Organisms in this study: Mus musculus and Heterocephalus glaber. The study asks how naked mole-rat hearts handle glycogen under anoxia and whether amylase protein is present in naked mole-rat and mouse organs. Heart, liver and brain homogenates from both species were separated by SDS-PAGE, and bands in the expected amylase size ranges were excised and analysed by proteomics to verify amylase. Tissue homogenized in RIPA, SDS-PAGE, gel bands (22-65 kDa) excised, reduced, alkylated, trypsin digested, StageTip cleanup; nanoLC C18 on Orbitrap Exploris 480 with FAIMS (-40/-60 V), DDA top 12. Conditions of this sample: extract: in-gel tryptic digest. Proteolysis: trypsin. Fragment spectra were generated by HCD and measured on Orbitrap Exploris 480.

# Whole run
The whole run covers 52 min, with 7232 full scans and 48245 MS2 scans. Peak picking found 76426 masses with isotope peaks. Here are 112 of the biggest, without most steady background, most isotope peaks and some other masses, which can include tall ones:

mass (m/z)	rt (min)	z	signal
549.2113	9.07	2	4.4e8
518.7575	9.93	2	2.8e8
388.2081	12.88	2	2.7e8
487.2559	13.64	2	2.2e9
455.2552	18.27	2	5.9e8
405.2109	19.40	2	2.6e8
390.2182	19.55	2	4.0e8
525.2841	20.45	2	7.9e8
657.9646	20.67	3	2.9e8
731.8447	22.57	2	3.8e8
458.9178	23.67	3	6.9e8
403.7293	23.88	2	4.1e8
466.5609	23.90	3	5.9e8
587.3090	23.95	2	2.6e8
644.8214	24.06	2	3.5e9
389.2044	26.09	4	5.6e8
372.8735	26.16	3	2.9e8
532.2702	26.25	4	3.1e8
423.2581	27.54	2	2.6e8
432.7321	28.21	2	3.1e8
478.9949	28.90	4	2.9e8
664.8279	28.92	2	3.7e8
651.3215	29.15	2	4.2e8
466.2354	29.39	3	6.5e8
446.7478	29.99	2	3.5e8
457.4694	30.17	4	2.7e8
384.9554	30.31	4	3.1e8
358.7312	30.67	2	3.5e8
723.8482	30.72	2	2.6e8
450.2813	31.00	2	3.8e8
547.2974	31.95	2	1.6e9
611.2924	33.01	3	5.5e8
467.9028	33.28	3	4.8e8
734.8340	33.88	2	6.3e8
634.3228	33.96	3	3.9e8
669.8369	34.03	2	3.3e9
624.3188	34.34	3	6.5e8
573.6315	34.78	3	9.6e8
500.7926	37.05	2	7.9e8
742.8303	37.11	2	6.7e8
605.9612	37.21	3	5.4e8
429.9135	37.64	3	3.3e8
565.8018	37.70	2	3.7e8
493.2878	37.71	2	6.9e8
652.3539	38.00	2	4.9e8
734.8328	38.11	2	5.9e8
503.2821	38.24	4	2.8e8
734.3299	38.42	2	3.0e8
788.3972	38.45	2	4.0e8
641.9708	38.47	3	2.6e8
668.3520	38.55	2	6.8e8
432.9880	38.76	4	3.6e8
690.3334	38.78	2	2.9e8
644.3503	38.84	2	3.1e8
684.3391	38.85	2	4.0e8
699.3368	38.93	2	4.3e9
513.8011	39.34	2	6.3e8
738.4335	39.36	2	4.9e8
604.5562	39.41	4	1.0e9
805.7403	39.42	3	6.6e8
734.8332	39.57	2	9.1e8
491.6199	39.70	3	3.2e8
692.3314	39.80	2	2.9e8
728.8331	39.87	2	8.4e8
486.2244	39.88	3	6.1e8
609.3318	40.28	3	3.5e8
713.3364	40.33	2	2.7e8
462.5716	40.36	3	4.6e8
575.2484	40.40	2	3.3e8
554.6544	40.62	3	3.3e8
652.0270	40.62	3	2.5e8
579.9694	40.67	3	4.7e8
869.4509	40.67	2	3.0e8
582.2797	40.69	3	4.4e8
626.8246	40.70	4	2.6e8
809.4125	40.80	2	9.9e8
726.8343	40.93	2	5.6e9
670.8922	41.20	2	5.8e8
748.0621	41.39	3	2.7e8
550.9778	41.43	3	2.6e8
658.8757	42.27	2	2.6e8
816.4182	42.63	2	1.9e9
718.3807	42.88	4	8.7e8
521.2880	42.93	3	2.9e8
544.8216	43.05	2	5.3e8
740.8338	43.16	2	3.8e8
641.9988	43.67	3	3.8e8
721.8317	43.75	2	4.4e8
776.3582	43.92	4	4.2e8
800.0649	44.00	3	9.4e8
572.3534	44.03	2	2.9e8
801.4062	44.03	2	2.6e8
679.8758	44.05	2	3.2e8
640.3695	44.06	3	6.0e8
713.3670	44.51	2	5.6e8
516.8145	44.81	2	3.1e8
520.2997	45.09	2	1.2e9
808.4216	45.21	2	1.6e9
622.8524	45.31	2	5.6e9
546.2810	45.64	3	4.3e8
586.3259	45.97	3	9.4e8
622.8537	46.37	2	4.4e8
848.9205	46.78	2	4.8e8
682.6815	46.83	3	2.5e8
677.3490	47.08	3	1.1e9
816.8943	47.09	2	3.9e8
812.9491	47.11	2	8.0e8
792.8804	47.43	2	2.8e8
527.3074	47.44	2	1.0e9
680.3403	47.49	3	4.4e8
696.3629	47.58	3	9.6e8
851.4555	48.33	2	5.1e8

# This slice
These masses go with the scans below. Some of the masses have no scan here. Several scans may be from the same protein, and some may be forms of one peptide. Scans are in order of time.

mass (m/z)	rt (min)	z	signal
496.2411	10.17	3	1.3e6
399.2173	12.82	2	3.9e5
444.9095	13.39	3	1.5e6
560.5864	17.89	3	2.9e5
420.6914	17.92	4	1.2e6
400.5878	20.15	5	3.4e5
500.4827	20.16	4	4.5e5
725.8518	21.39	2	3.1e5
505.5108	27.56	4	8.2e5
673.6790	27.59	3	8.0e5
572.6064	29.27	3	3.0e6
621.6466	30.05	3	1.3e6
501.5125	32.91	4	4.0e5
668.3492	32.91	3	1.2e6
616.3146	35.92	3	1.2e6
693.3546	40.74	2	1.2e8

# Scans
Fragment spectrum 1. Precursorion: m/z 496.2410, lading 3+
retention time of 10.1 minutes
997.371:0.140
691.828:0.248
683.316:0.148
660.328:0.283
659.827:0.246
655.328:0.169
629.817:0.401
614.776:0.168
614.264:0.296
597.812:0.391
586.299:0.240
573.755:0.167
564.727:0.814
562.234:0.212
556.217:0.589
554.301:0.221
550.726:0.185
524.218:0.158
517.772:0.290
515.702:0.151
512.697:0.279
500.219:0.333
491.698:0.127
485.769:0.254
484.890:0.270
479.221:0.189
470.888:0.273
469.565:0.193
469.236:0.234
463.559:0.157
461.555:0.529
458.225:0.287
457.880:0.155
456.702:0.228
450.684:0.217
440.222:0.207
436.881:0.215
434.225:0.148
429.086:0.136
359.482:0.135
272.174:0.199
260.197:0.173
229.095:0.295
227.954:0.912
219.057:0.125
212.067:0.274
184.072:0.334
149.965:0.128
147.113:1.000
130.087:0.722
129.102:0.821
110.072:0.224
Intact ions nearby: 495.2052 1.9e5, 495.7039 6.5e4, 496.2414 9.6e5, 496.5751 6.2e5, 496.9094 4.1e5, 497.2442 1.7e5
Proposed peptide: NNSHM[Oxidation]NREEVIK
Chance of being right: 99%
Source protein: THUMP domain-containing protein 1 (Thumpd1, Q99J36, Mus musculus)
Ion assignments:
- 147.113: y1
- 260.197: y2
- 517.772: y8(2+)
- 586.299: y9(2+)
- 629.817: y10(2+)
- 458.225: y11(3+)
- 229.095: b2
- 564.727: b9(2+)
- 614.264: b10(2+)
- 129.102: y1-H2O
- 130.087: y1-NH3
- 485.769: y8-CH4SO(2+)
- 554.301: y9-CH4SO(2+)
- 212.067: b2-NH3
- 491.698: b8-NH3(2+)
- 556.217: b9-NH3(2+)
- 110.072: immonium H

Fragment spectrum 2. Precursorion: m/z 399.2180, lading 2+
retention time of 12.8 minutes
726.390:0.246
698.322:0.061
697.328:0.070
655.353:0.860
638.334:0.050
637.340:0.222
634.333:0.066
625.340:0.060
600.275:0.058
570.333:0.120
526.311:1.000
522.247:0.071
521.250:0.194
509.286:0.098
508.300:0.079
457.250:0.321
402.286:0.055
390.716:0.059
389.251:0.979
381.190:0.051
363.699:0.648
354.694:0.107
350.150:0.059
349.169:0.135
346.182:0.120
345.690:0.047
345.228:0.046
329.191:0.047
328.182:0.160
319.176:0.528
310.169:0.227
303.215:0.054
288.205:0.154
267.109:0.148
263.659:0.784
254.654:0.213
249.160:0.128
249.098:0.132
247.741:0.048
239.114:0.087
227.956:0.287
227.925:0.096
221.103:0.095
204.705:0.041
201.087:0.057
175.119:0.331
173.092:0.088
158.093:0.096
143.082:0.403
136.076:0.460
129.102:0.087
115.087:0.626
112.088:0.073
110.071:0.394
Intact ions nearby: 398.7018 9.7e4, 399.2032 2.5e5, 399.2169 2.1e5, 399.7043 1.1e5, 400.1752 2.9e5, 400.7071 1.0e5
Proposed peptide: AAEHTLR
Chance of being right: 99%
Source protein: Ubiquitin-like modifier-activating enzyme 5 (Uba5, Q8VE47, Mus musculus)
Ion assignments:
- 175.119: y1
- 288.205: y2
- 389.251: y3
- 526.311: y4
- 263.659: y4(2+)
- 655.353: y5
- 328.182: y5(2+)
- 726.390: y6
- 363.699: y6(2+)
- 143.082: b2
- 158.093: y1-NH3
- 508.300: y4-H2O
- 509.286: y4-NH3
- 254.654: y4-H2O(2+)
- 637.340: y5-H2O
- 319.176: y5-H2O(2+)
- 354.694: y6-H2O(2+)
- 115.087: a2
- 173.092: int. AE-CO
- 201.087: int. AE
- 221.103: int. HT-H2O
- 239.114: int. HT
- 249.098: int. EH-H2O
- 267.109: int. EH
- 110.071: immonium H
- 112.088: immonium R-NH3

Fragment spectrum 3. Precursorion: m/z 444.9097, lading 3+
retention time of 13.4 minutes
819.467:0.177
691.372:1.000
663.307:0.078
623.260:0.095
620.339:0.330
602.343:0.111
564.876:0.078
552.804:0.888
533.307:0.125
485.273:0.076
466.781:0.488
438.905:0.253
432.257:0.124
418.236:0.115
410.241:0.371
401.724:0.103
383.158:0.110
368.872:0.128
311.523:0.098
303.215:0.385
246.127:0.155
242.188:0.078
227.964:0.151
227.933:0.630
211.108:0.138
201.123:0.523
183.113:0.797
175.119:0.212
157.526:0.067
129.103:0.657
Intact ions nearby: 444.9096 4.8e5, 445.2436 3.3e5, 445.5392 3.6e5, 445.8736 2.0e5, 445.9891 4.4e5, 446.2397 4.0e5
Proposed peptide: EVGDIKASTEKR
Chance of being right: 99%
Source protein: THUMP domain-containing protein 1 (Thumpd1, Q99J36, Mus musculus)
Ion assignments:
- 175.119: y1
- 303.215: y2
- 432.257: y3
- 533.307: y4
- 620.339: y5
- 691.372: y6
- 819.467: y7
- 410.241: y7(2+)
- 466.781: y8(2+)
- 552.804: y10(2+)
- 368.872: y10(3+)
- 602.343: y11(2+)
- 401.724: y7-NH3(2+)
- 211.108: b2-H2O
- 383.158: b4-H2O
- 201.123: a2
- 438.905: precursor-H2O(3+)
- 242.188: int. IK

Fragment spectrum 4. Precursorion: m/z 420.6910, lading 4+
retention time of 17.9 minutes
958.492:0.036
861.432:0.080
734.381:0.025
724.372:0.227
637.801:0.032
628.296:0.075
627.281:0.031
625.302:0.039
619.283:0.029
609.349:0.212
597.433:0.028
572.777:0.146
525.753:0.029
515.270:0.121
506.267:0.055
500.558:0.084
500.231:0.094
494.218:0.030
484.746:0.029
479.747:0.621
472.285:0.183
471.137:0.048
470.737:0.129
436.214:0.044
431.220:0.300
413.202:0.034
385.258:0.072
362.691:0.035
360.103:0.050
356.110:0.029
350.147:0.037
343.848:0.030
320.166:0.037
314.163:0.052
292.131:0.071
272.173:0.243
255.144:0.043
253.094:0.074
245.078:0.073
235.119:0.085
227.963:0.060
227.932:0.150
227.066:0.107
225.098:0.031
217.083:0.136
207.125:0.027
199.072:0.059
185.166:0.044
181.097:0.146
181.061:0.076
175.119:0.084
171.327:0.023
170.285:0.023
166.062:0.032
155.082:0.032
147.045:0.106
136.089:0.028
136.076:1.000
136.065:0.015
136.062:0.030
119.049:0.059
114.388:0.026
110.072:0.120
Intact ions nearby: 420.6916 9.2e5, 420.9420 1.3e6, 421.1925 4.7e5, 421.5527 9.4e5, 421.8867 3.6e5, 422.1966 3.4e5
Proposed peptide: YQDEDAPHDHSLPR
Chance of being right: 99%
Source protein: Disks large homolog 2 isoform X3 (Dlg2, A0AAX6Q5V1, Heterocephalus glaber)
Ion assignments:
- 175.119: y1
- 272.173: y2
- 385.258: y3
- 472.285: y4
- 609.349: y5
- 724.372: y6
- 362.691: y6(2+)
- 861.432: y7
- 431.220: y7(2+)
- 958.492: y8
- 479.747: y8(2+)
- 320.166: y8(3+)
- 515.270: y9(2+)
- 343.848: y9(3+)
- 572.777: y10(2+)
- 292.131: b2
- 255.144: y2-NH3
- 470.737: y8-H2O(2+)
- 506.267: y9-H2O(2+)
- 628.296: y11-H2O(2+)
- 207.125: int. PH-CO
- 217.083: int. DE-CO
- 225.098: int. HS
- 227.066: int. DE-H2O
- 235.119: int. PH
- 245.078: int. DE
- 253.094: int. HD
- 350.147: int. PHD
- 360.103: int. DED
- 110.072: immonium H
- 136.076: immonium Y

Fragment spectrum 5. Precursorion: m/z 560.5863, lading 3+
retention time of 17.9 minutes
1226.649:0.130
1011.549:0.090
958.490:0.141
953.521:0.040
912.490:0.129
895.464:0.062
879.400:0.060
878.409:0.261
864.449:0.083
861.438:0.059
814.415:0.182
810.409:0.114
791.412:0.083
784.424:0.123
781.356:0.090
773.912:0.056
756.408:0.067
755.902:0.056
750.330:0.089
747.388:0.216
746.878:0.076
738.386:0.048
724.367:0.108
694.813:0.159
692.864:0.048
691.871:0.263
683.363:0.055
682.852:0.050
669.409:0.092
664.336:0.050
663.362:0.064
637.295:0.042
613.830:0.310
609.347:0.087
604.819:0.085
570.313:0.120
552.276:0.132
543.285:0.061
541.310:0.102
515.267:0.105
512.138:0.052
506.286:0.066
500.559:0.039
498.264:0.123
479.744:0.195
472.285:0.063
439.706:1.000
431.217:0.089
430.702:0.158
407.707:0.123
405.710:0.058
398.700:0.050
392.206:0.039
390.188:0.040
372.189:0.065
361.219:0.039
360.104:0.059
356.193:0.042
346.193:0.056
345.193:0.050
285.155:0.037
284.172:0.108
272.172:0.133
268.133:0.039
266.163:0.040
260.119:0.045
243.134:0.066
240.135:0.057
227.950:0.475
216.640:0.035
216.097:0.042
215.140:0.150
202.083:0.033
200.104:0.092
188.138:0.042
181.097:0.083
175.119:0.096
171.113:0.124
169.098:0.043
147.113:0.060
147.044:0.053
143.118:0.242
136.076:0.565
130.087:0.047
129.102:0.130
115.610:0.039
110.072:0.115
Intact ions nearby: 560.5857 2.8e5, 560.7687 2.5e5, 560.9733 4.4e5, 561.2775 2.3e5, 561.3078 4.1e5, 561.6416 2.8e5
Same neutral mass as scan 4, at another charge and at about the same time. Shared peaks include that scan's y4, y5, y6, y7, y7(2+), y8, y8(2+) and y9(2+).
Proposed peptide: YQDEDAPHDHSLPR
Chance of being right: 99%
Source protein: Disks large homolog 2 isoform X3 (Dlg2, A0AAX6Q5V1, Heterocephalus glaber)
Ion assignments:
- 175.119: y1
- 272.172: y2
- 472.285: y4
- 609.347: y5
- 724.367: y6
- 861.438: y7
- 431.217: y7(2+)
- 958.490: y8
- 479.744: y8(2+)
- 515.267: y9(2+)
- 637.295: y11(2+)
- 694.813: y12(2+)
- 750.330: y13-NH3(2+)
- 360.104: int. DED
- 110.072: immonium H
- 136.076: immonium Y

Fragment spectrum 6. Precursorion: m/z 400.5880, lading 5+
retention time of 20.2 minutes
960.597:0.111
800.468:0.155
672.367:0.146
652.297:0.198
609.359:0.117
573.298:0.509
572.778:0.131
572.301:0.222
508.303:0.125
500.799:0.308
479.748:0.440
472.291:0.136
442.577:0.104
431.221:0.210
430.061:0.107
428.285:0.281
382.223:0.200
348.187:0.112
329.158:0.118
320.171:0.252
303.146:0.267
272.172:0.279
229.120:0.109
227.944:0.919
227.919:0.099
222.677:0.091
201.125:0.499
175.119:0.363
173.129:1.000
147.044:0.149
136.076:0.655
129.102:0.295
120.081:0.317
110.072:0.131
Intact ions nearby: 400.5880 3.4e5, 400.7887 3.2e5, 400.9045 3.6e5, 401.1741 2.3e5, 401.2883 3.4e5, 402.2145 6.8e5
Relative to scan 5, the neutral mass is about 319.17 Da heavier. Recurring here: scan 5's y1, y2, y4, y5, y7(2+) and y8(2+).
Proposed peptide: YRYQDEDAPHDHSLPR
Chance of being right: 99%
Source protein: Disks large homolog 2 isoform X3 (Dlg2, A0AAX6Q5V1, Heterocephalus glaber)
Ion assignments:
- 175.119: y1
- 272.172: y2
- 472.291: y4
- 609.359: y5
- 431.221: y7(2+)
- 479.748: y8(2+)
- 572.778: y10(2+)
- 320.171: b2
- 303.146: b2-NH3
- 110.072: immonium H
- 136.076: immonium Y
Probable co-eluting peptide: TVTVKVPQKNS (3+, m/z 400.90): b2 201.125, y3 348.187, y5 573.298, y6 672.367, y7 800.468

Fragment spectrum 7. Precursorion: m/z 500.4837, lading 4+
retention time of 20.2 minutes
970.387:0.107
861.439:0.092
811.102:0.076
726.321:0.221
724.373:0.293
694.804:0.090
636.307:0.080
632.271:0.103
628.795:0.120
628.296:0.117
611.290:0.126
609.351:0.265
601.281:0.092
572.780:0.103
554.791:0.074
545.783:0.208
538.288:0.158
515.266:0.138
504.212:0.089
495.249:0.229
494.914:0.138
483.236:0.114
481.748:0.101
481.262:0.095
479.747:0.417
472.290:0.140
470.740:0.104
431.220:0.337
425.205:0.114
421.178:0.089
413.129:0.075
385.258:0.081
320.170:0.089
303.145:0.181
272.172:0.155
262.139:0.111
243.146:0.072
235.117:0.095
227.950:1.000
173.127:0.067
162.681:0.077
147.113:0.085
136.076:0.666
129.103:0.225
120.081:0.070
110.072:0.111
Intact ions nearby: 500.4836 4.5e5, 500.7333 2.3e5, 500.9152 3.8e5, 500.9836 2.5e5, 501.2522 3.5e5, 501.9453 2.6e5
The same neutral mass as scan 6, at another charge and at about the same time. The peaks in common include that scan's b2, y2, y4, y5, y7(2+), y8(2+) and y10(2+).
Proposed peptide: YRYQDEDAPHDHSLPR
Chance of being right: 99%
Source protein: Disks large homolog 2 isoform X3 (Dlg2, A0AAX6Q5V1, Heterocephalus glaber)
Ion assignments:
- 272.172: y2
- 385.258: y3
- 472.290: y4
- 609.351: y5
- 724.373: y6
- 861.439: y7
- 431.220: y7(2+)
- 479.747: y8(2+)
- 515.266: y9(2+)
- 572.780: y10(2+)
- 425.205: y11(3+)
- 694.804: y12(2+)
- 320.170: b2
- 483.236: b3
- 611.290: b4
- 726.321: b5
- 970.387: b7
- 470.740: y8-H2O(2+)
- 628.296: y11-H2O(2+)
- 628.795: y11-NH3(2+)
- 303.145: b2-NH3
- 235.117: int. PH
- 110.072: immonium H
- 136.076: immonium Y

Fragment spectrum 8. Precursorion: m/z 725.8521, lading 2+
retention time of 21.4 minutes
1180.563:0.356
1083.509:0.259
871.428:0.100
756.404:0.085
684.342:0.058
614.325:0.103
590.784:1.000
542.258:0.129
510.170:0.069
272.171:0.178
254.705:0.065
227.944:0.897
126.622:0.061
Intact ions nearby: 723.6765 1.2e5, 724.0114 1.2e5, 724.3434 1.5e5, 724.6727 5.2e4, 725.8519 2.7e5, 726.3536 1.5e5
Proposed peptide: AAQPPDDAAAAAEPR
Chance of being right: 90%
Source protein: Breakpoint cluster region protein (Bcr, A0AAX6P4K7, Heterocephalus glaber)
Ion assignments:
- 272.171: y2
- 614.325: y6
- 756.404: y8
- 871.428: y9
- 1083.509: y11
- 542.258: y11(2+)
- 1180.563: y12
- 590.784: y12(2+)

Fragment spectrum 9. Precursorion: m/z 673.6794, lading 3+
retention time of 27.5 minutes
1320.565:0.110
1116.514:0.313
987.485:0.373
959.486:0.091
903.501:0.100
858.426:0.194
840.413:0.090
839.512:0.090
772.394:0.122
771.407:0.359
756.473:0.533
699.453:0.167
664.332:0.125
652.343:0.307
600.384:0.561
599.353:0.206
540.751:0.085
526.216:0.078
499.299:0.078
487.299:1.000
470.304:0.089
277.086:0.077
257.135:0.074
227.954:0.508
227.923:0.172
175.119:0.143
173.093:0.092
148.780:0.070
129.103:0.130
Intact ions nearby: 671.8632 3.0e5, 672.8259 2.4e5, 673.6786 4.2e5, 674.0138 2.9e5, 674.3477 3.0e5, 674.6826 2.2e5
Proposed peptide: RVTLEGDSEEM[Oxidation]GVIPSKR
Chance of being right: 99%
Source protein: Disks large homolog 2 isoform X3 (Dlg2, A0AAX6Q5V1, Heterocephalus glaber)
Ion assignments:
- 175.119: y1
- 487.299: y4
- 600.384: y5
- 699.453: y6
- 756.473: y7
- 903.501: y8
- 470.304: b4
- 599.353: b5
- 771.407: b7
- 858.426: b8
- 987.485: b9
- 1116.514: b10
- 1320.565: b12
- 839.512: y8-CH4SO
- 840.413: b8-H2O
- 959.486: a9
- 652.343: precursor-CH4SO(3+)
- 277.086: int. EM[Oxidation]

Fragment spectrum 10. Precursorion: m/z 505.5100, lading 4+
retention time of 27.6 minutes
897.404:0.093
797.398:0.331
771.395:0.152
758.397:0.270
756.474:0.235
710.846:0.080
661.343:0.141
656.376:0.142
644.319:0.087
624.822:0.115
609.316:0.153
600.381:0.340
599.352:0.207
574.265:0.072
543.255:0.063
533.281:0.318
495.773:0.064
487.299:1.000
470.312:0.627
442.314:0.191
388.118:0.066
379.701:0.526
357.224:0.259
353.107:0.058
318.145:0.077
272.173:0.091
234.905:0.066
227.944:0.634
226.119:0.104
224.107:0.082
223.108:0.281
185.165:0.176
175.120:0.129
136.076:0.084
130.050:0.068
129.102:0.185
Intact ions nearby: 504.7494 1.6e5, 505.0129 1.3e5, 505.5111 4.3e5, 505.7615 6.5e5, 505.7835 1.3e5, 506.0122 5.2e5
Same neutral mass as scan 9, at another charge and at about the same time. Recurring here: scan 9's b4, b5, b7, y1, y4, y5 and y7.
Proposed peptide: RVTLEGDSEEM[Oxidation]GVIPSKR
Chance of being right: 99%
Source protein: Disks large homolog 2 isoform X3 (Dlg2, A0AAX6Q5V1, Heterocephalus glaber)
Ion assignments:
- 175.120: y1
- 487.299: y4
- 600.381: y5
- 756.474: y7
- 624.822: y11(2+)
- 710.846: y13(2+)
- 357.224: b3
- 470.312: b4
- 599.352: b5
- 656.376: b6
- 771.395: b7
- 442.314: a4

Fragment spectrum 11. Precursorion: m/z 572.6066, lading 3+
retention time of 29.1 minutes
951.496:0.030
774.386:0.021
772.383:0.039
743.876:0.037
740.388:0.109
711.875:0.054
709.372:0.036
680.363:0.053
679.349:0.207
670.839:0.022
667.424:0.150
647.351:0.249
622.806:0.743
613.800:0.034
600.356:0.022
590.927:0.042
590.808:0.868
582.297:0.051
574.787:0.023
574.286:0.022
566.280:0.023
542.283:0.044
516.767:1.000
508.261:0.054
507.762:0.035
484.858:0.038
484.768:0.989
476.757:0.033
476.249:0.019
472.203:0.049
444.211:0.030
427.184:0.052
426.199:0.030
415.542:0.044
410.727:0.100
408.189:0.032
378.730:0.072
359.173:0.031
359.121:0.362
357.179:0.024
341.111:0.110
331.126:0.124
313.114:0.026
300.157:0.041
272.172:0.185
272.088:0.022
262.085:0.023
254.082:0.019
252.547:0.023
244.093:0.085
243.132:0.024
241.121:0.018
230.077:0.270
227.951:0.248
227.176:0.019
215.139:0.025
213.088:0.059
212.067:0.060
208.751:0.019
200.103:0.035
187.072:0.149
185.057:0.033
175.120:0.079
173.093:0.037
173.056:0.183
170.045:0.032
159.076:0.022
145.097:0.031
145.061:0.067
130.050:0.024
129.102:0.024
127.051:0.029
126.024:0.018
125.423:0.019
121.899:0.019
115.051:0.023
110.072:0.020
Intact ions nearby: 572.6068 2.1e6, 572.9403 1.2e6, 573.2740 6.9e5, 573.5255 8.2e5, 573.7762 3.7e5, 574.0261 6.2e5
Proposed peptide: DGGELPDPDRM[Oxidation]VVSGR
Chance of being right: 99%
Source protein: Cell adhesion molecule 2 (CADM2, A0A0P6J3W3, Heterocephalus glaber)
Ion assignments:
- 175.120: y1
- 410.727: y7(2+)
- 516.767: y9(2+)
- 574.286: y10(2+)
- 622.806: y11(2+)
- 679.349: y12(2+)
- 743.876: y13(2+)
- 772.383: y14(2+)
- 173.056: b2
- 230.077: b3
- 359.121: b4
- 472.203: b5
- 378.730: y7-CH4SO(2+)
- 484.768: y9-CH4SO(2+)
- 507.762: y9-H2O(2+)
- 542.283: y10-CH4SO(2+)
- 590.808: y11-CH4SO(2+)
- 613.800: y11-H2O(2+)
- 647.351: y12-CH4SO(2+)
- 670.839: y12-NH3(2+)
- 711.875: y13-CH4SO(2+)
- 212.067: b3-H2O
- 341.111: b4-H2O
- 145.061: a2
- 331.126: a4
- 444.211: a5
- 115.051: int. GG
- 159.076: int. GE-CO
- 187.072: int. GE
- 213.088: int. PD
- 215.139: int. EL-CO
- 243.132: int. EL
- 244.093: int. GGE
- 300.157: int. GEL
- 357.179: int. GGEL
- 574.787: y10(2+) M+1

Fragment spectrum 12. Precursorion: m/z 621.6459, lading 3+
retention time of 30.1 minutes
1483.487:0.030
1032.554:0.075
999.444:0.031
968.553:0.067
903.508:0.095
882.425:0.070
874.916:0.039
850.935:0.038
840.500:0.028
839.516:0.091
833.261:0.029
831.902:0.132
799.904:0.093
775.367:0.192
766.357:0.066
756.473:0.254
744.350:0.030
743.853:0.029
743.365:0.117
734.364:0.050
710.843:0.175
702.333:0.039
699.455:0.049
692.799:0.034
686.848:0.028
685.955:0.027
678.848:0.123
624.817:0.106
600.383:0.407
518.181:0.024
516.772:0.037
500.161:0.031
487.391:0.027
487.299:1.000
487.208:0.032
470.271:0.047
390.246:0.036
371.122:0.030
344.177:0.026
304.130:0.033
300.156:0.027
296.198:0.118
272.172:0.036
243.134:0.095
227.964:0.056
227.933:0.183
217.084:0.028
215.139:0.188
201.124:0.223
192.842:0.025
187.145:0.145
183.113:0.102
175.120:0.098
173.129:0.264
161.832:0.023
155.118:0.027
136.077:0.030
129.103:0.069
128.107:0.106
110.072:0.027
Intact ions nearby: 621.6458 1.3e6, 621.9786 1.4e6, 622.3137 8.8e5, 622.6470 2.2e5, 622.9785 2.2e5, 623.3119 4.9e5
Compared with scan 10, the neutral mass is about 156.10 Da lighter. Recurring here: scan 10's y1, y4, y5, y7, y11(2+) and y13(2+). Moved by the same mass: that scan's b3 to 201.124 (b2 here).
Proposed peptide: VTLEGDSEEM[Oxidation]GVIPSKR
Chance of being right: 99%
Source protein: Disks large homolog 2 isoform X3 (Dlg2, A0AAX6Q5V1, Heterocephalus glaber)
Ion assignments:
- 175.120: y1
- 390.246: y3
- 487.299: y4
- 600.383: y5
- 699.455: y6
- 756.473: y7
- 903.508: y8
- 1032.554: y9
- 516.772: y9(2+)
- 624.817: y11(2+)
- 710.843: y13(2+)
- 775.367: y14(2+)
- 831.902: y15(2+)
- 882.425: y16(2+)
- 201.124: b2
- 702.333: b7
- 470.271: y4-NH3
- 839.516: y8-CH4SO
- 968.553: y9-CH4SO
- 743.365: y14-CH4SO(2+)
- 766.357: y14-H2O(2+)
- 799.904: y15-CH4SO(2+)
- 183.113: b2-H2O
- 296.198: b3-H2O
- 173.129: a2
- 187.145: int. TL-CO
- 215.139: int. TL
- 217.084: int. SE
- 243.134: int. LE
- 300.156: int. LEG
- 304.130: int. M[Oxidation]GV

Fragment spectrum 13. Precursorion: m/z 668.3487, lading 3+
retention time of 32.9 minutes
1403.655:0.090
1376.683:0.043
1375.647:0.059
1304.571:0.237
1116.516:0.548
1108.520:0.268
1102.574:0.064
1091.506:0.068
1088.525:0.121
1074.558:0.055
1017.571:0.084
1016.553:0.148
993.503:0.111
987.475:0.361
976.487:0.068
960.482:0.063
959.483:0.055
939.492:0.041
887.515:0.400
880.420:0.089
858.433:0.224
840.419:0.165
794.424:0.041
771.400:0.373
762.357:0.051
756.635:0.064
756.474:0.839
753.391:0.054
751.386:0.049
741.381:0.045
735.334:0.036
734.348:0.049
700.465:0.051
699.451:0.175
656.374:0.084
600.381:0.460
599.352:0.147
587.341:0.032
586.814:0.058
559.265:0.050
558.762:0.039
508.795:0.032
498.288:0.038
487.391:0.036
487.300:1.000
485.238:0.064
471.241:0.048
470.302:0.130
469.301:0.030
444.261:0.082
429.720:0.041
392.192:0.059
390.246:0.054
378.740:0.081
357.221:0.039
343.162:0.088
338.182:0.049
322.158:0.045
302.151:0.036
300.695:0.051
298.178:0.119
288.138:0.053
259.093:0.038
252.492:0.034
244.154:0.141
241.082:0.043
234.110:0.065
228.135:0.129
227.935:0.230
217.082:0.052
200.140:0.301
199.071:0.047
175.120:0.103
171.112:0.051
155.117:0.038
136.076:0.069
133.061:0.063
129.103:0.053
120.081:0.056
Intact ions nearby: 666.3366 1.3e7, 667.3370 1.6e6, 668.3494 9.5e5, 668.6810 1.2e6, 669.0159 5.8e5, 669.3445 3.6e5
Against scan 10, this peptide measures about 15.99 Da lighter. Shared peaks include that scan's b3, b5, b6, b7, y1, y4, y5 and y7.
Proposed peptide: RVTLEGDSEEMGVIPSKR
Chance of being right: 99%
Source protein: Disks large homolog 2 isoform X3 (Dlg2, A0AAX6Q5V1, Heterocephalus glaber)
Ion assignments:
- 175.120: y1
- 390.246: y3
- 487.300: y4
- 244.154: y4(2+)
- 600.381: y5
- 300.695: y5(2+)
- 699.451: y6
- 756.474: y7
- 378.740: y7(2+)
- 887.515: y8
- 444.261: y8(2+)
- 1016.553: y9
- 357.221: b3
- 599.352: b5
- 656.374: b6
- 771.400: b7
- 858.433: b8
- 429.720: b8(2+)
- 987.475: b9
- 1116.516: b10
- 558.762: b10(2+)
- 1304.571: b12
- 1403.655: b13
- 120.081: b2-NH3(2+)
- 753.391: b7-H2O
- 840.419: b8-H2O
- 485.238: b9-H2O(2+)
- 959.483: a9
- 1088.525: a10
- 1375.647: a13
- 199.071: int. SE-H2O
- 217.082: int. SE
- 241.082: int. EE-H2O
- 259.093: int. EE
- 288.138: int. MGV
- 298.178: int. IPS
- 559.265: b10(2+) M+1
- 960.482: a9 M+1

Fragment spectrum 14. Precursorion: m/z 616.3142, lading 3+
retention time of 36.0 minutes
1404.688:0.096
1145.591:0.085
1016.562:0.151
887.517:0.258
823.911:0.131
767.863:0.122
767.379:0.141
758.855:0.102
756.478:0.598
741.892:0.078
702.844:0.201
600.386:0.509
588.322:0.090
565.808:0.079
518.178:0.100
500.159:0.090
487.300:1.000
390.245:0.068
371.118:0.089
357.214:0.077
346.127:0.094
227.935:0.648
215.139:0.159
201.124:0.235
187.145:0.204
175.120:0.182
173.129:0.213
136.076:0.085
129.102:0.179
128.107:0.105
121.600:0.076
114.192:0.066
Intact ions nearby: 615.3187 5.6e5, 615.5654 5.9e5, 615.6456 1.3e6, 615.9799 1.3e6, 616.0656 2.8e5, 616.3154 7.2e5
Compared with scan 12, the neutral mass is about 16.00 Da lighter. Recurring here: scan 12's b2, y1, y3, y4, y5 and y7. Moved by the same mass, divided by the ion's charge: that scan's y8 to 887.517, y9 to 1016.562, y13(2+) to 702.844, y14(2+) to 767.379, y15(2+) to 823.911.
Proposed peptide: VTLEGDSEEMGVIPSKR
Chance of being right: 99%
Source protein: Disks large homolog 2 isoform X3 (Dlg2, A0AAX6Q5V1, Heterocephalus glaber)
Ion assignments:
- 175.120: y1
- 390.245: y3
- 487.300: y4
- 600.386: y5
- 756.478: y7
- 887.517: y8
- 1016.562: y9
- 1145.591: y10
- 1404.688: y13
- 702.844: y13(2+)
- 767.379: y14(2+)
- 823.911: y15(2+)
- 201.124: b2
- 758.855: y14-NH3(2+)
- 173.129: a2
- 187.145: int. TL-CO
- 215.139: int. TL
- 346.127: int. SEE

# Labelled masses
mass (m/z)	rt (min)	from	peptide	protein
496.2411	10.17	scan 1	NNSHM[Oxidation]NREEVIK	Thumpd1
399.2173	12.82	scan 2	AAEHTLR	Uba5
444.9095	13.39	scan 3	EVGDIKASTEKR	Thumpd1
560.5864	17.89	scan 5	YQDEDAPHDHSLPR	Dlg2
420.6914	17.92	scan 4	YQDEDAPHDHSLPR	Dlg2
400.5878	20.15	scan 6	YRYQDEDAPHDHSLPR	Dlg2
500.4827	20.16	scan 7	YRYQDEDAPHDHSLPR	Dlg2
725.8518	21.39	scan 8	AAQPPDDAAAAAEPR	Bcr
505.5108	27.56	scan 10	RVTLEGDSEEM[Oxidation]GVIPSKR	Dlg2
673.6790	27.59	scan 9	RVTLEGDSEEM[Oxidation]GVIPSKR	Dlg2
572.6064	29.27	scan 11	DGGELPDPDRM[Oxidation]VVSGR	CADM2
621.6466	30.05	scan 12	VTLEGDSEEM[Oxidation]GVIPSKR	Dlg2
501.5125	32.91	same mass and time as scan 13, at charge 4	RVTLEGDSEEMGVIPSKR	Dlg2
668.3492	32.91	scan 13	RVTLEGDSEEMGVIPSKR	Dlg2
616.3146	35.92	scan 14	VTLEGDSEEMGVIPSKR	Dlg2
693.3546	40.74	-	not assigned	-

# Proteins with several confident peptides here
- Scans 1 and 3: 2 peptides of THUMP domain-containing protein 1 (Thumpd1, Q99J36, Mus musculus). These scans cover residues 102-113 and 204-215 of its 350 residues.
- Scans 4, 5, 6, 7, 9, 10, 12, 13 and 14: 4 peptides of Disks large homolog 2 isoform X3 (Dlg2, A0AAX6Q5V1, Heterocephalus glaber). These scans cover residues 37-52 and 604-621 of its 905 residues.